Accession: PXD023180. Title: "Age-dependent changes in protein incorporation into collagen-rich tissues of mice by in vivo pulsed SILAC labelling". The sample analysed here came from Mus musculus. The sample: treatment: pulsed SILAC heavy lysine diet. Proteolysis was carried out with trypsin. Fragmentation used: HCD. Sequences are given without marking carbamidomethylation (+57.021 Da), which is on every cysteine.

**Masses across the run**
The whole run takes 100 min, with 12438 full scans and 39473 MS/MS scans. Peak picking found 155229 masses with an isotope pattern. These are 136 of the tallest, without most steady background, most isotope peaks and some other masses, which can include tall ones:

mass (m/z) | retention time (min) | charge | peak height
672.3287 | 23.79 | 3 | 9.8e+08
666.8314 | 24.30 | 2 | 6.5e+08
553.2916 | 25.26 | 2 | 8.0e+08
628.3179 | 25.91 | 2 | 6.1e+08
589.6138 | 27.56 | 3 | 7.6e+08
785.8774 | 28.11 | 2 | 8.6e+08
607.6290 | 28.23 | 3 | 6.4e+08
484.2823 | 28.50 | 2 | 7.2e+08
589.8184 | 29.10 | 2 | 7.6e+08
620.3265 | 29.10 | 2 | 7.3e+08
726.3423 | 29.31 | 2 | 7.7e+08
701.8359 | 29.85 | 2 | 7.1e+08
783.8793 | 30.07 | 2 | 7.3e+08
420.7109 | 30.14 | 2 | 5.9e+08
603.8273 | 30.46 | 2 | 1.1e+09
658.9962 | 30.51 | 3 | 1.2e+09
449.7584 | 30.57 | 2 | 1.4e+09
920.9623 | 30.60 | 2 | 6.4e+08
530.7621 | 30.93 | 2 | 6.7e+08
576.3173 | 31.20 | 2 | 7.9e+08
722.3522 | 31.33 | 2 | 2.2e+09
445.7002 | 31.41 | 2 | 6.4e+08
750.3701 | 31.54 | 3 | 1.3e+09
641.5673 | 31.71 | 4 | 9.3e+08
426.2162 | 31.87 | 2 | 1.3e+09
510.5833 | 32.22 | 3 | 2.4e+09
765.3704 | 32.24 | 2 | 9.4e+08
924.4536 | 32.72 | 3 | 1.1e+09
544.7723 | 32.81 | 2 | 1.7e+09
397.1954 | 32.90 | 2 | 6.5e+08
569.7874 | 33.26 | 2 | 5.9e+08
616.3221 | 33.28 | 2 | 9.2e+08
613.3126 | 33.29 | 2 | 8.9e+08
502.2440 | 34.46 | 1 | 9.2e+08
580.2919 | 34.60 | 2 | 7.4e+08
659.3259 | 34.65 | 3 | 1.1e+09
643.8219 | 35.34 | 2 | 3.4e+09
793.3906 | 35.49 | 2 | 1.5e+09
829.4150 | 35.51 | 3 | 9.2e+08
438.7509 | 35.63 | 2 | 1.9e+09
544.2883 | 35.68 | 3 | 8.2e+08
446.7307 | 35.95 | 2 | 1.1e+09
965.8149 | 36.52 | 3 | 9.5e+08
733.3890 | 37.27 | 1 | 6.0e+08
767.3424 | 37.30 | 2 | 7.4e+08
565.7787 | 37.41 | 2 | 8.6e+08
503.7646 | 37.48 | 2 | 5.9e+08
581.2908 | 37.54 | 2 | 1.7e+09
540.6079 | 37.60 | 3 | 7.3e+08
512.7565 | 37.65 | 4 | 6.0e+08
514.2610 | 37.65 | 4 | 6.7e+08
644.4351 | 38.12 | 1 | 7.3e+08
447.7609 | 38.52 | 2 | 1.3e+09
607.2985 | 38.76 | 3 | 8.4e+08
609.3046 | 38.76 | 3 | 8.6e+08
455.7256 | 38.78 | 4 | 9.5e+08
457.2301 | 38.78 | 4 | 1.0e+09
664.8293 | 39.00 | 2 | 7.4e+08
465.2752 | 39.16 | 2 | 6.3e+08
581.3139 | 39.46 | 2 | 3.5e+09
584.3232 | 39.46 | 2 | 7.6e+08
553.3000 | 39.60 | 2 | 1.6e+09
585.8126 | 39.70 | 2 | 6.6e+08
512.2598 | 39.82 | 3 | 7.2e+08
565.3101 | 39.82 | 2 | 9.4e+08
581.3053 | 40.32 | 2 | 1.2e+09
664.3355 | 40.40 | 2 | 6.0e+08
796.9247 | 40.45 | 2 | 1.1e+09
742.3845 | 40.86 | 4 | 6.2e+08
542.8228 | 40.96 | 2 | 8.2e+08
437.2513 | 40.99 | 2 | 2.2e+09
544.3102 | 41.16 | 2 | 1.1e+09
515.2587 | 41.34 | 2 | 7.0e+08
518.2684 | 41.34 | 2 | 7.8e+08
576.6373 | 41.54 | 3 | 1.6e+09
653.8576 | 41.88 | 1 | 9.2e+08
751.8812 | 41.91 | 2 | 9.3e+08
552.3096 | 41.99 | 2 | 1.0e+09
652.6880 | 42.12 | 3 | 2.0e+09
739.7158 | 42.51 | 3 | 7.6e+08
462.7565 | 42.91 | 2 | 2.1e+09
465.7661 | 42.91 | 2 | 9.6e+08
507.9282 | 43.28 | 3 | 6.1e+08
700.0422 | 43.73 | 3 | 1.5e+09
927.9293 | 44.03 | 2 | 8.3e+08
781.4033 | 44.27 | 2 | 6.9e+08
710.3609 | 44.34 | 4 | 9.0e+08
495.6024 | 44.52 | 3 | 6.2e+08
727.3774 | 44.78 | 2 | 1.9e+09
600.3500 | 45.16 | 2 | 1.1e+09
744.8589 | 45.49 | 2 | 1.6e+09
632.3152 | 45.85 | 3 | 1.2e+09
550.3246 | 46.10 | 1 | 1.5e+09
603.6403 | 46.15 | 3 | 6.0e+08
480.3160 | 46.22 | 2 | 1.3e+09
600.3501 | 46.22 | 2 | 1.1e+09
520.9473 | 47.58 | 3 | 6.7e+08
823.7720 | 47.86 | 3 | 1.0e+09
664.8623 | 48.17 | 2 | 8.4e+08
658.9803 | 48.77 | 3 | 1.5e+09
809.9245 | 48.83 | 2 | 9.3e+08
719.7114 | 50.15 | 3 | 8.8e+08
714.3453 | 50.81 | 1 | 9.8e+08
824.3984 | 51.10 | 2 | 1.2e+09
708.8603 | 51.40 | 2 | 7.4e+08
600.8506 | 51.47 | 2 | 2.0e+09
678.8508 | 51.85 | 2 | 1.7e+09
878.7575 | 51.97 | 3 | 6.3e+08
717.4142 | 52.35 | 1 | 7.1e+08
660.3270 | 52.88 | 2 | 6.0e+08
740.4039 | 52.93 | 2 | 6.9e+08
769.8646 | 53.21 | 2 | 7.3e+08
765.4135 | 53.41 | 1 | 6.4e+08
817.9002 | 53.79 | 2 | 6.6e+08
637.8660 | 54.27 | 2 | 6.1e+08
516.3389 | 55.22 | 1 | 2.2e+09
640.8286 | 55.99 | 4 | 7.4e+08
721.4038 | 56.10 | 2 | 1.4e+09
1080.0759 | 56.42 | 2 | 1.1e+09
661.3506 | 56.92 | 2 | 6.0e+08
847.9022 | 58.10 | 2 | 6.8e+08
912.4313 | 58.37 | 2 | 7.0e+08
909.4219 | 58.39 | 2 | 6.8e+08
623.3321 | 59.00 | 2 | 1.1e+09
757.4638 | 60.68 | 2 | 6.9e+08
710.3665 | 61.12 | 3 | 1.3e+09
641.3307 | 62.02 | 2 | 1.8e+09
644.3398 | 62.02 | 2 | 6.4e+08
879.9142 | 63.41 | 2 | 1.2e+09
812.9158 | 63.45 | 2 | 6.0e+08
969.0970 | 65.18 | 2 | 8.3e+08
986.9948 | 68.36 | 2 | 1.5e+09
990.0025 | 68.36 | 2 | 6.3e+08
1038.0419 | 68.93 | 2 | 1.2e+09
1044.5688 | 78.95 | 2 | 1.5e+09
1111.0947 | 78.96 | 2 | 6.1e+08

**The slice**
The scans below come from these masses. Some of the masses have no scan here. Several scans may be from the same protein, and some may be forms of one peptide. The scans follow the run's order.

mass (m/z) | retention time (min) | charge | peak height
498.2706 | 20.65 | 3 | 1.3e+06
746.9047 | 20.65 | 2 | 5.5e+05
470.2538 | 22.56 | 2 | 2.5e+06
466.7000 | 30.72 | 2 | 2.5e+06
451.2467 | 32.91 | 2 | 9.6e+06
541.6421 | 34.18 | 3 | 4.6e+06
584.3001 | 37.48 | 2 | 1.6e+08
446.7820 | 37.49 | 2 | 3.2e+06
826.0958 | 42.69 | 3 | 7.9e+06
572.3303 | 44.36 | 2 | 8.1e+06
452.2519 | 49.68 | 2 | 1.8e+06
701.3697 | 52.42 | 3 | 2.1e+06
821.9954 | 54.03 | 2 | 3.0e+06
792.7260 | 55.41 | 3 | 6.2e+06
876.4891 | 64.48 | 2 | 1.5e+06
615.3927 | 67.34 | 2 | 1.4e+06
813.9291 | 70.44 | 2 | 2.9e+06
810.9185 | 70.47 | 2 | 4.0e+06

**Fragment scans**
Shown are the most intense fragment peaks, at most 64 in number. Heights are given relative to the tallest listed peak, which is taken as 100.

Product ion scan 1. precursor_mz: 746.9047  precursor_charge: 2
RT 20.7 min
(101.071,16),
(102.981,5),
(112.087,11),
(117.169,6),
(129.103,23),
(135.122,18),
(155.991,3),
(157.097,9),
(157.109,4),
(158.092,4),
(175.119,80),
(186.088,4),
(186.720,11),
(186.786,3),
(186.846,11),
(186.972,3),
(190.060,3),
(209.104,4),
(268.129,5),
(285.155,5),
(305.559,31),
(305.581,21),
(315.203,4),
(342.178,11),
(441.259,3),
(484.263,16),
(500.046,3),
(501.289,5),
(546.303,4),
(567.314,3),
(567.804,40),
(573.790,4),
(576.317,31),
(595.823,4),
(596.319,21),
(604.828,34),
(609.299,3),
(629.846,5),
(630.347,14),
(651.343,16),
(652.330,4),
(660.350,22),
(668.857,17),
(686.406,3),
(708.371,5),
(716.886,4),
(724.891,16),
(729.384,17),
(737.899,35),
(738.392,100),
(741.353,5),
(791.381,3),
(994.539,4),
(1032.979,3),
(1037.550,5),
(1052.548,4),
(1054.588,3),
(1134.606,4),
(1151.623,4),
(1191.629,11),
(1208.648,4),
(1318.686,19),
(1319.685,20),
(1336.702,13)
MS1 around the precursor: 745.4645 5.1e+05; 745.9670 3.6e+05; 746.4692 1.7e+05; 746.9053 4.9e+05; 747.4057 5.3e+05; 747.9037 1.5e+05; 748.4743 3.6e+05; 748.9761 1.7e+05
Best hit: GVQGPP[+15.9949]GPTGKP[+15.9949]GRR
Reliability: 70%
Source protein: Collagen alpha-1(V) chain (Col5a1, O88207), if the peptide is right
Fragment matches: 101.071 is Imm-Q, 112.087 is Imm-R-NH3, 129.103 is a2, 157.097 is b2, 157.109 is y1-H2O, 158.092 is y1-NH3, 175.119 is y1, 186.088 is QG internal, 268.129 is b3-NH3, 285.155 is b3, 342.178 is b4, 484.263 is y4-NH3, 501.289 is y4, 567.314 is y11-H2O++, 567.804 is y11-NH3++, 576.317 is y11++, 595.823 is y12-H2O++, 596.319 is y12-NH3++, 604.828 is y12++, 609.299 is b7, 660.350 is y13-NH3++, 668.857 is y13++, 686.406 is y6, 737.899 is parent-H2O++, 738.392 is parent-NH3++, 1037.550 is y10-NH3, 1134.606 is y11-NH3, 1151.623 is y11, 1191.629 is y12-NH3, 1208.648 is y12, 1318.686 is b14, 1319.685 is y13-NH3, 1336.702 is y13

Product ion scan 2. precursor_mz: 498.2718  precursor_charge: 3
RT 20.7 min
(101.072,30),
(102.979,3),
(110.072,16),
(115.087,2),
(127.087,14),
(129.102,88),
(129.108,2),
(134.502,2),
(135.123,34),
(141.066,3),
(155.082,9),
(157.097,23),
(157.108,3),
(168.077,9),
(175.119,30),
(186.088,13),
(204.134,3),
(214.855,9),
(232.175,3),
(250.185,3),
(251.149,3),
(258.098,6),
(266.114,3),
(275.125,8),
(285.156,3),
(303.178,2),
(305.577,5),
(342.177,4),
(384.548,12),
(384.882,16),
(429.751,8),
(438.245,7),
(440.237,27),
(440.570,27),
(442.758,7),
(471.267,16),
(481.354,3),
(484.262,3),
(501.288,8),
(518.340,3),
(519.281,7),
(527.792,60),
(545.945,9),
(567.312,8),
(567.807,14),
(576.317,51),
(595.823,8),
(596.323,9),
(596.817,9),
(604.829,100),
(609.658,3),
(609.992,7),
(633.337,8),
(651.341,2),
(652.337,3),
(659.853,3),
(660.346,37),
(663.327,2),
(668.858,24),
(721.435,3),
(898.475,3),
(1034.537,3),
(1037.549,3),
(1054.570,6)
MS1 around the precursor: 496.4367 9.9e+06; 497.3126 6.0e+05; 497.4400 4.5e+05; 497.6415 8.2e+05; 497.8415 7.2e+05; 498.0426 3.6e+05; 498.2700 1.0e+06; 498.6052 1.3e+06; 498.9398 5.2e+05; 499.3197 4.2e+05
Best hit: GVQGPP[+15.9949]GPTGKP[+15.9949]GRR
Reliability: 75%
Source protein: Collagen alpha-1(V) chain (Col5a1, O88207), if the peptide is right
Fragment matches: 101.072 is Imm-Q, 127.087 is GP-CO internal, 129.102 is a2, 155.082 is GP internal, 157.097 is b2, 157.108 is y1-H2O, 175.119 is y1, 186.088 is QG internal, 251.149 is y4++, 285.156 is b3, 342.177 is b4, 442.758 is y8++, 471.267 is y9++, 484.262 is y4-NH3, 501.288 is y4, 519.281 is y10-NH3++, 527.792 is y10++, 567.312 is y11-H2O++, 567.807 is y11-NH3++, 576.317 is y11++, 595.823 is y12-H2O++, 596.323 is y12-H2O++ iso1, 604.829 is y12++, 659.853 is b14++, 660.346 is y13-NH3++, 668.858 is y13++, 1037.549 is y10-NH3, 1054.570 is y10

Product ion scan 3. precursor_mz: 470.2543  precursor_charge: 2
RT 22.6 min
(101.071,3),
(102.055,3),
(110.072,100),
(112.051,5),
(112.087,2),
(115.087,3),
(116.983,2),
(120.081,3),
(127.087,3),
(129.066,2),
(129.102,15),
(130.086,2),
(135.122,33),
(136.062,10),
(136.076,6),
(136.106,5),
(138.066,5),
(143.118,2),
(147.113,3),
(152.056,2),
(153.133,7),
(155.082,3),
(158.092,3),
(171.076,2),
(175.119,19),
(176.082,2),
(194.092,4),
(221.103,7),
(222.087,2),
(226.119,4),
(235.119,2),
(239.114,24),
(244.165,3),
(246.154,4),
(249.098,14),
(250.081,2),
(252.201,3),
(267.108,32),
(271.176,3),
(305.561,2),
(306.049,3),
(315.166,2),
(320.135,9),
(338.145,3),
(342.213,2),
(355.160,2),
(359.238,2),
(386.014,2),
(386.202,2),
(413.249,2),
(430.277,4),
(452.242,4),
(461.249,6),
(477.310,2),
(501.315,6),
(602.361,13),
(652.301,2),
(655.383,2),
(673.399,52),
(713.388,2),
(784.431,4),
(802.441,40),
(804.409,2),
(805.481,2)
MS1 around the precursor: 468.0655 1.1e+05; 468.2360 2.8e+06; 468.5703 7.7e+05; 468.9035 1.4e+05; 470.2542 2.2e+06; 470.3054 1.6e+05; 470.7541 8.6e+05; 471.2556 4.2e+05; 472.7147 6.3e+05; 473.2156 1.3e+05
Best hit: HEATAAALR
Reliability: 75%
Fragment matches: 102.055 is Imm-E, 110.072 is Imm-H, 112.087 is Imm-R-NH3, 158.092 is y1-NH3, 175.119 is y1, 239.114 is a2, 249.098 is b2-H2O, 267.108 is b2, 271.176 is y2-NH3, 315.166 is ATAA internal, 320.135 is b3-H2O, 338.145 is b3, 342.213 is y3-NH3, 359.238 is y3, 413.249 is y4-NH3, 430.277 is y4, 461.249 is parent-H2O++, 501.315 is y5, 602.361 is y6, 652.301 is b7, 655.383 is y7-H2O, 673.399 is y7, 784.431 is y8-H2O, 802.441 is y8

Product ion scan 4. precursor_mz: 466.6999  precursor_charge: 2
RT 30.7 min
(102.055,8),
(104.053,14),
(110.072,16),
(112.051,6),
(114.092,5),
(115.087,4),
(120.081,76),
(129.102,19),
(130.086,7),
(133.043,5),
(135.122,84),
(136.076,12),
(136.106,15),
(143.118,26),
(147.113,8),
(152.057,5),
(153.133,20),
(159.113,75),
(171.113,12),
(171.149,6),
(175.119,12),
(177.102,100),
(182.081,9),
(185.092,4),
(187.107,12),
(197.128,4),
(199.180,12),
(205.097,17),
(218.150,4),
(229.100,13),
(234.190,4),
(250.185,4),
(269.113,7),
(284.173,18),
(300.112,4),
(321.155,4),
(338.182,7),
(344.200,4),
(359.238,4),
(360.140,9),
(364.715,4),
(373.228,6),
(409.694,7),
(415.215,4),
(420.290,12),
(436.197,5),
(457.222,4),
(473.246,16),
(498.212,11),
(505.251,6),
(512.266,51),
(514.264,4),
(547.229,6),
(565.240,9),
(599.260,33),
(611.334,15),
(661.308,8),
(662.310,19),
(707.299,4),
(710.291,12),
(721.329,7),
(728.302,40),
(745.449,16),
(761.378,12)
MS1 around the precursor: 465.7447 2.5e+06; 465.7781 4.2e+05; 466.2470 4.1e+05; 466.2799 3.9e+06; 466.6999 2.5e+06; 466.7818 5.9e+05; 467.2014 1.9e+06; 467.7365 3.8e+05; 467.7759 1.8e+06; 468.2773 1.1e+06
Best hit: GFETCRY
Reliability: 98%
Source protein: CD44 antigen (Cd44, P15379)
Fragment matches: 102.055 is Imm-E, 120.081 is Imm-F, 133.043 is Imm-C(cam), 136.076 is Imm-Y, 177.102 is a2, 182.081 is y1, 205.097 is b2, 321.155 is y2-NH3, 338.182 is y2, 498.212 is y3, 547.229 is ETCR internal, 599.260 is y4, 710.291 is y5-H2O, 728.302 is y5

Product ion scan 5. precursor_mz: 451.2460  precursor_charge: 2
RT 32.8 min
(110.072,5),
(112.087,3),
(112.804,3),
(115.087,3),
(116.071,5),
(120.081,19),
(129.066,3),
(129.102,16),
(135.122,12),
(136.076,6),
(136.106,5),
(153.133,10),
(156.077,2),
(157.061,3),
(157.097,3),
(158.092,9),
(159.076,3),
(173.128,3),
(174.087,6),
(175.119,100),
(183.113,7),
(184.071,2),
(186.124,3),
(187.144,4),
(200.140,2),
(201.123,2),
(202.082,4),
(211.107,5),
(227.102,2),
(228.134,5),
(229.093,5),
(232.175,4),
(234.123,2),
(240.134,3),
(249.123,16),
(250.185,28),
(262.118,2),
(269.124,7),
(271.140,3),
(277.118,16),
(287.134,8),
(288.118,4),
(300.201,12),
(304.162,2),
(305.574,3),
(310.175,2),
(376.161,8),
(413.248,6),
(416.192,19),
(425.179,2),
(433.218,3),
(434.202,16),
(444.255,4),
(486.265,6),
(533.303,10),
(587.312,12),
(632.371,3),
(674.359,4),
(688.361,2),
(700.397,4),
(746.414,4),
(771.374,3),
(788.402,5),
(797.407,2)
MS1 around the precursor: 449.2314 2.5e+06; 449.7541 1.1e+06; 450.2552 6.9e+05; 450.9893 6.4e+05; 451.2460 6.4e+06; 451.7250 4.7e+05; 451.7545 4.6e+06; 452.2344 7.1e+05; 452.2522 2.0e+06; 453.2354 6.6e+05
Best hit: NSLSSIM[+15.9949]K[+6.0201]
Reliability: 40%
Source protein: Tigger transposable element-derived protein 4 (Tigd4, Q8BUZ3), if the peptide is right
Fragment matches: 135.122 is y1-H2O, 136.106 is y1-NH3, 153.133 is y1, 174.087 is a2, 184.071 is b2-H2O, 202.082 is b2, 413.248 is y3, 587.312 is y5, 700.397 is y6

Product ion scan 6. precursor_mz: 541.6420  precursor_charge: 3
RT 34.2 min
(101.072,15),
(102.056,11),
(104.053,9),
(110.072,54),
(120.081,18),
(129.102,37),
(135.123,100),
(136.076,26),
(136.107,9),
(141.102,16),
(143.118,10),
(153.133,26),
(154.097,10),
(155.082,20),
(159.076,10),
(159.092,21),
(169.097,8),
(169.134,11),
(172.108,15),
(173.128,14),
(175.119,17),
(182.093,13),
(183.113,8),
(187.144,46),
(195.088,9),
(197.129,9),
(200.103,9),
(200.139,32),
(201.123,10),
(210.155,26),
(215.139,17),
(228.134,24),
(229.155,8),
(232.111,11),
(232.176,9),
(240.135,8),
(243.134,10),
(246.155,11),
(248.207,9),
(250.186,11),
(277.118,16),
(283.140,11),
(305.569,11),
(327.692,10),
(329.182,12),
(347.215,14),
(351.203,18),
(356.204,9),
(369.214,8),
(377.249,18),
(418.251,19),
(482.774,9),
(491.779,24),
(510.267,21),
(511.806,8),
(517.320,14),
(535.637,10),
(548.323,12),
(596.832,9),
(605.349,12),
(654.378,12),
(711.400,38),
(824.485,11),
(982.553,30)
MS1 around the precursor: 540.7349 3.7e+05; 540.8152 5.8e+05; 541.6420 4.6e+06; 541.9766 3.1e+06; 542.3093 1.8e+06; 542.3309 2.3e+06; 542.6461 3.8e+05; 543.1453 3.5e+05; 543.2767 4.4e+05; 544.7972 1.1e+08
Best hit: QATINIGTIGHVAHGK[+6.0201]
Reliability: 99%
Source protein: Eukaryotic translation initiation factor 2 subunit 3, X-linked (Eif2s3x, Q9Z0N1) (or a close relative)
Fragment matches: 101.072 is a1, 110.072 is Imm-H, 135.123 is y1-H2O, 136.107 is y1-NH3, 153.133 is y1, 172.108 is a2, 182.093 is b2-H2O, 200.103 is b2, 210.155 is y2, 283.140 is b3-H2O, 327.692 is y6++, 329.182 is TIN internal, 347.215 is y3, 356.204 is y7++, 418.251 is y4, 482.774 is y10-H2O++, 491.779 is y10++, 510.267 is b5-H2O, 517.320 is y5, 535.637 is parent-H2O+++, 548.323 is y11++, 596.832 is y12-NH3++, 605.349 is y12++, 654.378 is y6, 711.400 is y7, 824.485 is y8, 982.553 is y10

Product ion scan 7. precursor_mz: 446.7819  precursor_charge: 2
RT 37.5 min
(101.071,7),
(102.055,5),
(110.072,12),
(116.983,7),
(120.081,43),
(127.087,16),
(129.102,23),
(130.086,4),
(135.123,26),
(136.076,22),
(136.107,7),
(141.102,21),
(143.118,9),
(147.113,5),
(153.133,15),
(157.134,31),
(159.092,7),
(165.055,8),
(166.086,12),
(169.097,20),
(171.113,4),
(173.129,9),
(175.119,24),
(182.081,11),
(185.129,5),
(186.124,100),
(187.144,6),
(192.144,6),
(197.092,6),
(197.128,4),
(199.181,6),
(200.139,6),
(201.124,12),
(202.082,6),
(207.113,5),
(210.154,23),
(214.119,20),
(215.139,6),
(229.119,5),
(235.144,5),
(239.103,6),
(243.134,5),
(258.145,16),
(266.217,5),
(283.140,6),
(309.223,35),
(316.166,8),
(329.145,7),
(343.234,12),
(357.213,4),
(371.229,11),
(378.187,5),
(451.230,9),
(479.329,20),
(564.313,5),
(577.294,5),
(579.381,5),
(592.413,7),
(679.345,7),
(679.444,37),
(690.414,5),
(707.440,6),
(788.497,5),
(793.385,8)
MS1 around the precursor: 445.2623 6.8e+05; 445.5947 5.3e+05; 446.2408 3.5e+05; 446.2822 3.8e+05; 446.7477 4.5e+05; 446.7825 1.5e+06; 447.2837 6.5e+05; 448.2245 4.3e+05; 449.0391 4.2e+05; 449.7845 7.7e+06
Best hit: NVSIGIVGK[+6.0201]
Reliability: 99%
Source protein: Proteasome subunit alpha type-1 (Psma1, Q9R1P4)
Fragment matches: 135.123 is y1-H2O, 136.107 is y1-NH3, 153.133 is y1, 186.124 is a2, 192.144 is y2-H2O, 197.092 is b2-NH3, 210.154 is y2, 214.119 is b2, 258.145 is SIG internal, 283.140 is b3-H2O, 309.223 is y3, 357.213 is VSIG internal, 371.229 is SIGI internal, 479.329 is y5, 592.413 is y6, 679.444 is y7

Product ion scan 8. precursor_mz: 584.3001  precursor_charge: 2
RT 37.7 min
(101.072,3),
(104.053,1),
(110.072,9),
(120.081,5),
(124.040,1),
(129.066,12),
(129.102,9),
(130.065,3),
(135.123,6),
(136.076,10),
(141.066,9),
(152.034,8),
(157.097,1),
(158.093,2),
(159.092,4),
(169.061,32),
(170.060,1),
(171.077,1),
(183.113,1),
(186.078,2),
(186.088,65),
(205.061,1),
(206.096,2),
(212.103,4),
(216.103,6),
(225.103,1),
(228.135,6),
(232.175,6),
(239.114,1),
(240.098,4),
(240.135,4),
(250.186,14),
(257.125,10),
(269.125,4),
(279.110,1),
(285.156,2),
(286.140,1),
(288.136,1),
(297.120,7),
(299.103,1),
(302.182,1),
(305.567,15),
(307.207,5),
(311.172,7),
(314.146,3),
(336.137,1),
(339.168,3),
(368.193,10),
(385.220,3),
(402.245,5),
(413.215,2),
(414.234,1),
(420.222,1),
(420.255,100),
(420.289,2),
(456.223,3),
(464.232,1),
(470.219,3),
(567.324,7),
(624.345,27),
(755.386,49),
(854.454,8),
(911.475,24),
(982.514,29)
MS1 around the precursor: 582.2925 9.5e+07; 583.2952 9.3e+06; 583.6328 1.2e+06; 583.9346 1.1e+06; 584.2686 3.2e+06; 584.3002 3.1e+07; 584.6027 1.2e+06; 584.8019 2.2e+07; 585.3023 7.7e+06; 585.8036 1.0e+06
Best hit: unknown

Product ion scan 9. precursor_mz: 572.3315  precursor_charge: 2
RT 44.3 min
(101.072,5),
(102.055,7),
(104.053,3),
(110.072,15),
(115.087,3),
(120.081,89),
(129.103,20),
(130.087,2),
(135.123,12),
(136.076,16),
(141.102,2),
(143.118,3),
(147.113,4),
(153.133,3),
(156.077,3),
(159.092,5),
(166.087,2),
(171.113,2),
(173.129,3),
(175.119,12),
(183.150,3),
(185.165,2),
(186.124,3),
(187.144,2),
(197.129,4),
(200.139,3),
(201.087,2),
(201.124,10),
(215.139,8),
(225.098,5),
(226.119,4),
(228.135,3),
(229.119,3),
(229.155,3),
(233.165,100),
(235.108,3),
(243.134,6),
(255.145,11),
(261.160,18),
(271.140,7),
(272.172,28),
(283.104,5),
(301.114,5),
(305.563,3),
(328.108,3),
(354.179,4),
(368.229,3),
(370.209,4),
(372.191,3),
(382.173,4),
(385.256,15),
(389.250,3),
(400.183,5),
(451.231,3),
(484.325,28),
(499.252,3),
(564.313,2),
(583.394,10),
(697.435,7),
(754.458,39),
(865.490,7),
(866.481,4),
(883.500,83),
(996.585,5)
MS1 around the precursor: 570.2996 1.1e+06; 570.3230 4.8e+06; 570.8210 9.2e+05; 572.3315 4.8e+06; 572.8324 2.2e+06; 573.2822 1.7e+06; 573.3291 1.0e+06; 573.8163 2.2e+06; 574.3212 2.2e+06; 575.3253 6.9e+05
Best hit: FIEGNVVIPR
Reliability: 99%
Source protein: CD44 antigen (Cd44, P15379)
Fragment matches: 102.055 is Imm-E, 120.081 is Imm-F, 175.119 is y1, 215.139 is IE-CO internal, 233.165 is a2, 243.134 is IE internal, 255.145 is y2-NH3, 261.160 is b2, 271.140 is GNV internal, 272.172 is y2, 283.104 is EGN-H2O internal, 301.114 is EGN internal, 368.229 is y3-NH3, 370.209 is GNVV internal, 372.191 is b3-H2O, 385.256 is y3, 400.183 is EGNV internal, 484.325 is y4, 583.394 is y5, 697.435 is y6, 754.458 is y7, 865.490 is y8-H2O, 866.481 is y8-NH3, 883.500 is y8, 996.585 is y9

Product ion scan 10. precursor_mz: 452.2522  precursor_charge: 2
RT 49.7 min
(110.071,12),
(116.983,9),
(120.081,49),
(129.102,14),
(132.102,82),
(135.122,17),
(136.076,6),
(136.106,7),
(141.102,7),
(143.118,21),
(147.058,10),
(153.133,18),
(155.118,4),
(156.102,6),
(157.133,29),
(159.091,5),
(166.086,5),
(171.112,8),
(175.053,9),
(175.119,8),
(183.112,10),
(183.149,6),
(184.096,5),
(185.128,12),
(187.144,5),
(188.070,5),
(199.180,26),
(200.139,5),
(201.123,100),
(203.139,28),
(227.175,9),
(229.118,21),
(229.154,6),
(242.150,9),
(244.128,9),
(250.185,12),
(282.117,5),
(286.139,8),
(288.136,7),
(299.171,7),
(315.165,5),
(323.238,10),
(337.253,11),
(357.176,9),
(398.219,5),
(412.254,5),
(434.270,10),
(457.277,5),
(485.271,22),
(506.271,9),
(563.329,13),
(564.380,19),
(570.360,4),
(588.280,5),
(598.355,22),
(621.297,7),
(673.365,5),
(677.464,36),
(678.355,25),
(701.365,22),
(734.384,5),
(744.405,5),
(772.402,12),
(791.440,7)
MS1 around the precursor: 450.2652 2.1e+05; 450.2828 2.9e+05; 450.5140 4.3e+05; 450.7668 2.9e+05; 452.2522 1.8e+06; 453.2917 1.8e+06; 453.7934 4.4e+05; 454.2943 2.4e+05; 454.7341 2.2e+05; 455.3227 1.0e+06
Best hit: KDGLVGMAI
Reliability: 30%
Source protein: Mitochondrial fission 1 protein (Fis1, Q9CQ92), if the peptide is right
Fragment matches: 132.102 is y1, 185.128 is y2-H2O, 203.139 is y2, 244.128 is b2, 673.365 is a7, 701.365 is b7, 744.405 is a8, 772.402 is b8

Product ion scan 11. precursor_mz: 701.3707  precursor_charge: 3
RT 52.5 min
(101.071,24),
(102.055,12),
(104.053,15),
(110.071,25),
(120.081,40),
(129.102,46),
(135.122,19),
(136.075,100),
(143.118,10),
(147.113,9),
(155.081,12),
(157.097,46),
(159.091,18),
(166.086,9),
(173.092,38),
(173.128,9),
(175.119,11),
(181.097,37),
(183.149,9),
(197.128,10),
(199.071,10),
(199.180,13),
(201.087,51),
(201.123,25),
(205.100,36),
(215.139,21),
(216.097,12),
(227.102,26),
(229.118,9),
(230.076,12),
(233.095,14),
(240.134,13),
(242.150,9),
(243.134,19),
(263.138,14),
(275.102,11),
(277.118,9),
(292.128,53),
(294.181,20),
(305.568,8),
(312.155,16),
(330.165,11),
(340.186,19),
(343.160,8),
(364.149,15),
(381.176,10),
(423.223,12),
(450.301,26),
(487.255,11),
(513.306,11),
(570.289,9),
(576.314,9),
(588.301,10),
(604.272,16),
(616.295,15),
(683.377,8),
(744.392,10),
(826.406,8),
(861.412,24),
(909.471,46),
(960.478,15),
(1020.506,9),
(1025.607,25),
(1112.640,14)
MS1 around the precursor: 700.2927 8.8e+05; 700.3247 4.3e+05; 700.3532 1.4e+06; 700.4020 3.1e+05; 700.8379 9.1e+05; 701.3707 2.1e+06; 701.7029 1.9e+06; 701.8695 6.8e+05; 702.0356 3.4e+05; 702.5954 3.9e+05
Best hit: TMNDLSSQLSPLDLHPSLK[+6.0201]
Reliability: 70%
Source protein: Utrophin (Utrn, E9Q6R7), if the peptide is right
Fragment matches: 101.071 is Imm-Q, 104.053 is Imm-M, 110.071 is Imm-H, 135.122 is y1-H2O, 205.100 is a2, 233.095 is b2, 294.181 is y5++, 450.301 is y4, 513.306 is y9++, 1025.607 is y9, 1112.640 is y10

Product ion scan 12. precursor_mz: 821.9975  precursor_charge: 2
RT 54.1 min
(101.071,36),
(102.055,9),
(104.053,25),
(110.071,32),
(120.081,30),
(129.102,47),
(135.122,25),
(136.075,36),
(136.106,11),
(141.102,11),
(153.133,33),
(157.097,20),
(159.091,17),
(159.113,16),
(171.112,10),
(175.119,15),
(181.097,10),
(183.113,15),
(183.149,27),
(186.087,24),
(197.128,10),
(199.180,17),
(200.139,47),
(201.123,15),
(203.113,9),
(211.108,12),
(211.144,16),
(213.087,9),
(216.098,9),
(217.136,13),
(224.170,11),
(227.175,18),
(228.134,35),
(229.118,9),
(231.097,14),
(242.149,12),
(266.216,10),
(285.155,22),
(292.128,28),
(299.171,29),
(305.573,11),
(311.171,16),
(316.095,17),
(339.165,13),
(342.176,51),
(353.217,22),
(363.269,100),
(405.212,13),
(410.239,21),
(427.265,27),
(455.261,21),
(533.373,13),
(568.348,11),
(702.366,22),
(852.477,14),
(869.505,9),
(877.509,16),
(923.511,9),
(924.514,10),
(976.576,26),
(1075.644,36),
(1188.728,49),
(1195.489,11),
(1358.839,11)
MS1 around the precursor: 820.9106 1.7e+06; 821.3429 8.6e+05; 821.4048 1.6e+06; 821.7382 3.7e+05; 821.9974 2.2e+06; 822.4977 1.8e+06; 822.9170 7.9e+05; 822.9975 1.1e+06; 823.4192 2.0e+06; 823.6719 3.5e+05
Best hit: GVQGIIVVNTEGIPIK[+6.0201]
Reliability: 99%
Source protein: Dynein light chain roadblock-type 1 (Dynlrb1, P62627)
Fragment matches: 101.071 is Imm-Q, 102.055 is Imm-E, 129.102 is a2, 135.122 is y1-H2O, 136.106 is y1-NH3, 153.133 is y1, 157.097 is b2, 266.216 is y2, 285.155 is b3, 299.171 is QGI internal, 342.176 is b4, 363.269 is y3, 427.265 is a5, 455.261 is b5, 533.373 is y5, 568.348 is b6, 877.509 is y8, 976.576 is y9, 1075.644 is y10, 1188.728 is y11, 1358.839 is y13

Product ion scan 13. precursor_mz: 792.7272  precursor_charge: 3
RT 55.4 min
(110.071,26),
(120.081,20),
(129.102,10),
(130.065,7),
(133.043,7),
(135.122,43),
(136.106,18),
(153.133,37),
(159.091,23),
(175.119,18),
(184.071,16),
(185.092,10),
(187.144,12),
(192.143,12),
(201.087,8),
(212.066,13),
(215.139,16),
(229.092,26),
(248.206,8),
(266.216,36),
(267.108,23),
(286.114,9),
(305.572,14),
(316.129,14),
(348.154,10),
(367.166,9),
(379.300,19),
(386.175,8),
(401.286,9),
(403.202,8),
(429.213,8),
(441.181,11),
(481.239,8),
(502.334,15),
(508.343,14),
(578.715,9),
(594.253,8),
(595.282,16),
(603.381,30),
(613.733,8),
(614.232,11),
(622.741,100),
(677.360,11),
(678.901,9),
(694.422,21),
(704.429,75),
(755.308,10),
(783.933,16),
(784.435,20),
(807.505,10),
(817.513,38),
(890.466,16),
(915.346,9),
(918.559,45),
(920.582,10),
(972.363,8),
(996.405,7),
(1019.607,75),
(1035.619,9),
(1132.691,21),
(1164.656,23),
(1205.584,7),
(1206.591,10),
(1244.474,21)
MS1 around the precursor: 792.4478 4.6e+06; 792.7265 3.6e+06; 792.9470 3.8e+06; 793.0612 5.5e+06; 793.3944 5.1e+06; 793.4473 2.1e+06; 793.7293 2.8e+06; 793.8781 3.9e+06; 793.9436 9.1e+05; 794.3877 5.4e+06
Best hit: HETLNCCGSNALTTLTTTILR
Reliability: 99%
Source protein: CD81 antigen (Cd81, P35762)
Fragment matches: 110.071 is Imm-H, 133.043 is Imm-C(cam), 175.119 is y1, 187.144 is TL-CO internal, 215.139 is TL internal, 267.108 is b2, 401.286 is y3, 481.239 is b4, 502.334 is y4, 578.715 is b10-NH3++, 595.282 is b5, 603.381 is y5, 613.733 is b11-H2O++, 614.232 is b11-NH3++, 622.741 is b11++, 704.429 is y6, 755.308 is b6, 817.513 is y7, 915.346 is b7, 918.559 is y8, 972.363 is b8, 1019.607 is y9, 1132.691 is y10, 1244.474 is b11

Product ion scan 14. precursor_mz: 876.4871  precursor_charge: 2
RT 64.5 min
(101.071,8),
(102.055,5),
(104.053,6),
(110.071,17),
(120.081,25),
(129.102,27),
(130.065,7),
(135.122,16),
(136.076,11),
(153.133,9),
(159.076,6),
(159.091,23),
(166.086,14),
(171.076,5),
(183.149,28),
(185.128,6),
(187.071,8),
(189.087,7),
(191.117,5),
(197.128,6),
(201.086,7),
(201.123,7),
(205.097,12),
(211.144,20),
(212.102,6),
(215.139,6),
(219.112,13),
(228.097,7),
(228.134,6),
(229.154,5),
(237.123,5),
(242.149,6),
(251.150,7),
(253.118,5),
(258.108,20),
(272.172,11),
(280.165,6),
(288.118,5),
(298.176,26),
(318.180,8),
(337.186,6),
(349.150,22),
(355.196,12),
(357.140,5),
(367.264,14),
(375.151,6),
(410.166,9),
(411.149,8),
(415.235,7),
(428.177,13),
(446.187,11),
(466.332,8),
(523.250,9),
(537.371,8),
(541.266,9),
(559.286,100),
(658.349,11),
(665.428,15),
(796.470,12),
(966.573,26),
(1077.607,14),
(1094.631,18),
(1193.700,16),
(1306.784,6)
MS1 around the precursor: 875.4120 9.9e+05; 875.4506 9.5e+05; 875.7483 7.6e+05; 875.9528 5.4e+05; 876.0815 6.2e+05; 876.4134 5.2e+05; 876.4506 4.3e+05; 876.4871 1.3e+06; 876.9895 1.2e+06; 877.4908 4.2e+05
Best hit: STGEALVQGLMGAAVTLK[+6.0201]
Reliability: 99%
Source protein: Ubiquinone biosynthesis protein COQ9, mitochondrial (Coq9, Q8K1Z0)
Fragment matches: 101.071 is Imm-Q, 102.055 is Imm-E, 104.053 is Imm-M, 135.122 is y1-H2O, 153.133 is y1, 171.076 is b2-H2O, 189.087 is b2, 228.097 is b3-H2O, 242.149 is AAV internal, 258.108 is GEA internal, 288.118 is TGE internal, 357.140 is b4-H2O, 367.264 is y3, 375.151 is b4, 428.177 is b5-H2O, 446.187 is b5, 466.332 is y4, 537.371 is y5, 541.266 is b6-H2O, 665.428 is y7, 796.470 is y8, 966.573 is y10, 1077.607 is y11-NH3, 1094.631 is y11, 1193.700 is y12, 1306.784 is y13

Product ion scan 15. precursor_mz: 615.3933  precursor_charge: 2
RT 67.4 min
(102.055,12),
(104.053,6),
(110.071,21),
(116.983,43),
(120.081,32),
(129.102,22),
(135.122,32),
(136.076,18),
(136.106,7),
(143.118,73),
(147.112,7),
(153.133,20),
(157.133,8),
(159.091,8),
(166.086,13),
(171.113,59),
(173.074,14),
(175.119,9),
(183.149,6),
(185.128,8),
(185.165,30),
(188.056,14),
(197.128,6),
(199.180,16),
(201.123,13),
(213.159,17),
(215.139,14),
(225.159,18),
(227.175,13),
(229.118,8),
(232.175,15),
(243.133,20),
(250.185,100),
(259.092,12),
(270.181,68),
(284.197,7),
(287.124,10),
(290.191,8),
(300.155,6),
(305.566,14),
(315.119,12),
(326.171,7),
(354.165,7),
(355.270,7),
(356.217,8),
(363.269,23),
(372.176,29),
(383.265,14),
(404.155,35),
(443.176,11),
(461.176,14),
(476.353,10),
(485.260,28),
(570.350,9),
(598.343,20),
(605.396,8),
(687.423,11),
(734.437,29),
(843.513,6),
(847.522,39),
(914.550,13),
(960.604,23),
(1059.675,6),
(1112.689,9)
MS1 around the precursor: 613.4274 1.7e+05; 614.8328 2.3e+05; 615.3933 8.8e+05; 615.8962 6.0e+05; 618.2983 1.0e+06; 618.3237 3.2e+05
Best hit: GIVLLEELLPK[+6.0201]
Reliability: 99%
Source protein: Mitochondrial fission 1 protein (Fis1, Q9CQ92)
Fragment matches: 102.055 is Imm-E, 135.122 is y1-H2O, 136.106 is y1-NH3, 143.118 is a2, 153.133 is y1, 171.113 is b2, 232.175 is y2-H2O, 250.185 is y2, 270.181 is b3, 354.165 is LEE-H2O internal, 355.270 is a4, 356.217 is LLE internal, 363.269 is y3, 372.176 is LEE internal, 383.265 is b4, 476.353 is y4, 485.260 is LLEE internal, 605.396 is y5, 734.437 is y6, 847.522 is y7, 960.604 is y8, 1059.675 is y9

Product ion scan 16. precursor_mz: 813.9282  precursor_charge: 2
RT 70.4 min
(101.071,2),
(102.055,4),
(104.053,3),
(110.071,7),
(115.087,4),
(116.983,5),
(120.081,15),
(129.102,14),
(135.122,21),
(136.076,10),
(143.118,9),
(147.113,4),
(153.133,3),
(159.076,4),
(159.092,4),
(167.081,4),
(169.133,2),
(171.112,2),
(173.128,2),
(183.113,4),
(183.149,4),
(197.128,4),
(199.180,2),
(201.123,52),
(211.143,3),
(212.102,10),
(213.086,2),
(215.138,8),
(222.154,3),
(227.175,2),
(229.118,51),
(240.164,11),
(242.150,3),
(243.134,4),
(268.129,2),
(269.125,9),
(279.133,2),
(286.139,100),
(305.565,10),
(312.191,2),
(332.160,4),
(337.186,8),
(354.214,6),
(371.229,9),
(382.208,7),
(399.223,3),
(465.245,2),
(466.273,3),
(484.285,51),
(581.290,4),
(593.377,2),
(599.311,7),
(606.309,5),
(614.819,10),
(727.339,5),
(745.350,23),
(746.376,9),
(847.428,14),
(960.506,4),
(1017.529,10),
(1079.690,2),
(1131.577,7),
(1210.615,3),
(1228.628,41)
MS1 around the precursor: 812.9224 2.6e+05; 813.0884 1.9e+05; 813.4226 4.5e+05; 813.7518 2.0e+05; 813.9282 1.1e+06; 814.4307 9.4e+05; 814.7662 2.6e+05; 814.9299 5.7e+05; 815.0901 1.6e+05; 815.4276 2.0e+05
Best hit: DIGLPNGLTFDPFSK[+6.0201]
Reliability: 99%
Source protein: Nidogen-2 (Nid2, O88322)
Fragment matches: 120.081 is Imm-F, 135.122 is y1-H2O, 143.118 is IG-CO internal, 153.133 is y1, 171.112 is IG internal, 183.149 is LP-CO internal, 197.128 is LT-H2O internal, 201.123 is a2, 211.143 is LP internal, 212.102 is PN internal, 213.086 is DP internal, 215.138 is LT internal, 222.154 is y2-H2O, 229.118 is b2, 240.164 is y2, 268.129 is b3-H2O, 269.125 is PNG internal, 286.139 is b3, 332.160 is PFS internal, 371.229 is a4, 382.208 is GLPN internal, 399.223 is b4, 466.273 is y4-H2O, 484.285 is y4, 599.311 is y5, 606.309 is y11-NH3++, 614.819 is y11++, 746.376 is y6, 847.428 is y7, 960.506 is y8, 1017.529 is y9, 1131.577 is y10, 1210.615 is y11-H2O, 1228.628 is y11

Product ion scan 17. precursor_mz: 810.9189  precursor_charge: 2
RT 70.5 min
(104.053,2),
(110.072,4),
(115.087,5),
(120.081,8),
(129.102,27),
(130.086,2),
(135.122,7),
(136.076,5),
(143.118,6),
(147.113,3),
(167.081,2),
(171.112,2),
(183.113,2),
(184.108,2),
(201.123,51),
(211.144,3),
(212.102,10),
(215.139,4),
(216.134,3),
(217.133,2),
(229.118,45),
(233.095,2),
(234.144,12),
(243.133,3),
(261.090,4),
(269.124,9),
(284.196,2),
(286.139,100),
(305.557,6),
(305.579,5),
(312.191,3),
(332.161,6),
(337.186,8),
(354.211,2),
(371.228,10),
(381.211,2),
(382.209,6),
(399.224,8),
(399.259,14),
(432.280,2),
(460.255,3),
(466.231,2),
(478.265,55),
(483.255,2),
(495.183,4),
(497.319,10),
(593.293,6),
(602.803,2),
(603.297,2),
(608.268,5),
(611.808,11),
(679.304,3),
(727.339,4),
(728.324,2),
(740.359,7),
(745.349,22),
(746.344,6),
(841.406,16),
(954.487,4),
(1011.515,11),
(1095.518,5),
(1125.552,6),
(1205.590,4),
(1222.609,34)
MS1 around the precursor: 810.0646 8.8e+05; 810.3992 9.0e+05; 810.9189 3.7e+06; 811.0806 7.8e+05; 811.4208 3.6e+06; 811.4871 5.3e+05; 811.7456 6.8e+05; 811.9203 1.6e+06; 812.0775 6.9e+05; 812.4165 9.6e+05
Against scan 16, this peptide measures about 6.02 Da lighter. The peaks in common include that scan's b2, b3 and b4. Moved by the same mass: scan 16's y1 to 147.113, y2 to 234.144, y4 to 478.265, y5 to 593.293, y6 to 740.359.
Best hit: DIGLPNGLTFDPFSK
Reliability: 99%
Source protein: Nidogen-2 (Nid2, O88322)
Fragment matches: 120.081 is Imm-F, 129.102 is y1-H2O, 130.086 is y1-NH3, 143.118 is IG-CO internal, 147.113 is y1, 171.112 is IG internal, 184.108 is PN-CO internal, 201.123 is a2, 211.144 is LP internal, 212.102 is PN internal, 215.139 is LT internal, 216.134 is y2-H2O, 229.118 is b2, 234.144 is y2, 269.124 is PNG internal, 284.196 is IGL internal, 286.139 is b3, 332.161 is PFS internal, 371.228 is a4, 381.211 is y3, 382.209 is GLPN internal, 399.224 is b4, 460.255 is y4-H2O, 478.265 is y4, 483.255 is PNGLT internal, 593.293 is y5, 602.803 is y11-H2O++, 603.297 is y11-NH3++, 611.808 is y11++, 740.359 is y6, 841.406 is y7, 954.487 is y8, 1011.515 is y9, 1125.552 is y10, 1205.590 is y11-NH3, 1222.609 is y11

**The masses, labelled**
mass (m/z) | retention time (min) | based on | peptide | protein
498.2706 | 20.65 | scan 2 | GVQGPP[+15.9949]GPTGKP[+15.9949]GRR (uncertain) | Col5a1, if the peptide is right
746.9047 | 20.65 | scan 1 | GVQGPP[+15.9949]GPTGKP[+15.9949]GRR (uncertain) | Col5a1, if the peptide is right
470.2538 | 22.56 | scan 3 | HEATAAALR (uncertain) | -
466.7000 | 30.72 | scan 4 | GFETCRY | Cd44
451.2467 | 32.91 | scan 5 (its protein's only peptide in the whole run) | NSLSSIM[+15.9949]K[+6.0201] (only a guess) | Tigd4, if the peptide is right (rests on one peptide)
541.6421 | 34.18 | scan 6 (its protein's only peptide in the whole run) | QATINIGTIGHVAHGK[+6.0201] | Eif2s3x (or a close relative) (rests on one peptide)
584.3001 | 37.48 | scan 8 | unknown | -
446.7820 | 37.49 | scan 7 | NVSIGIVGK[+6.0201] | Psma1
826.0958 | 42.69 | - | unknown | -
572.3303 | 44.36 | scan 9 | FIEGNVVIPR | Cd44
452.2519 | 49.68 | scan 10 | KDGLVGMAI (only a guess) | Fis1, if the peptide is right
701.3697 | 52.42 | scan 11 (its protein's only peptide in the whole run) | TMNDLSSQLSPLDLHPSLK[+6.0201] (uncertain) | Utrn, if the peptide is right (rests on one peptide)
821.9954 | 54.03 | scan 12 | GVQGIIVVNTEGIPIK[+6.0201] | Dynlrb1
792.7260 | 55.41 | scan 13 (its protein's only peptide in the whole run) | HETLNCCGSNALTTLTTTILR | Cd81 (rests on one peptide)
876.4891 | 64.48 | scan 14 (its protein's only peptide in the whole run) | STGEALVQGLMGAAVTLK[+6.0201] | Coq9 (rests on one peptide)
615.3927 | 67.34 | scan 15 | GIVLLEELLPK[+6.0201] | Fis1
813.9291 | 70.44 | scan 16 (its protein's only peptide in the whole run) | DIGLPNGLTFDPFSK[+6.0201] | Nid2 (rests on one peptide)
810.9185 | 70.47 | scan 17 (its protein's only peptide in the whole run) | DIGLPNGLTFDPFSK | Nid2 (rests on one peptide)

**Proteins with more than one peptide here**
- Scans 4 and 9: 2 peptides of CD44 antigen (Cd44, P15379). These scans cover residues 75-81 and 83-92 of its 778 residues.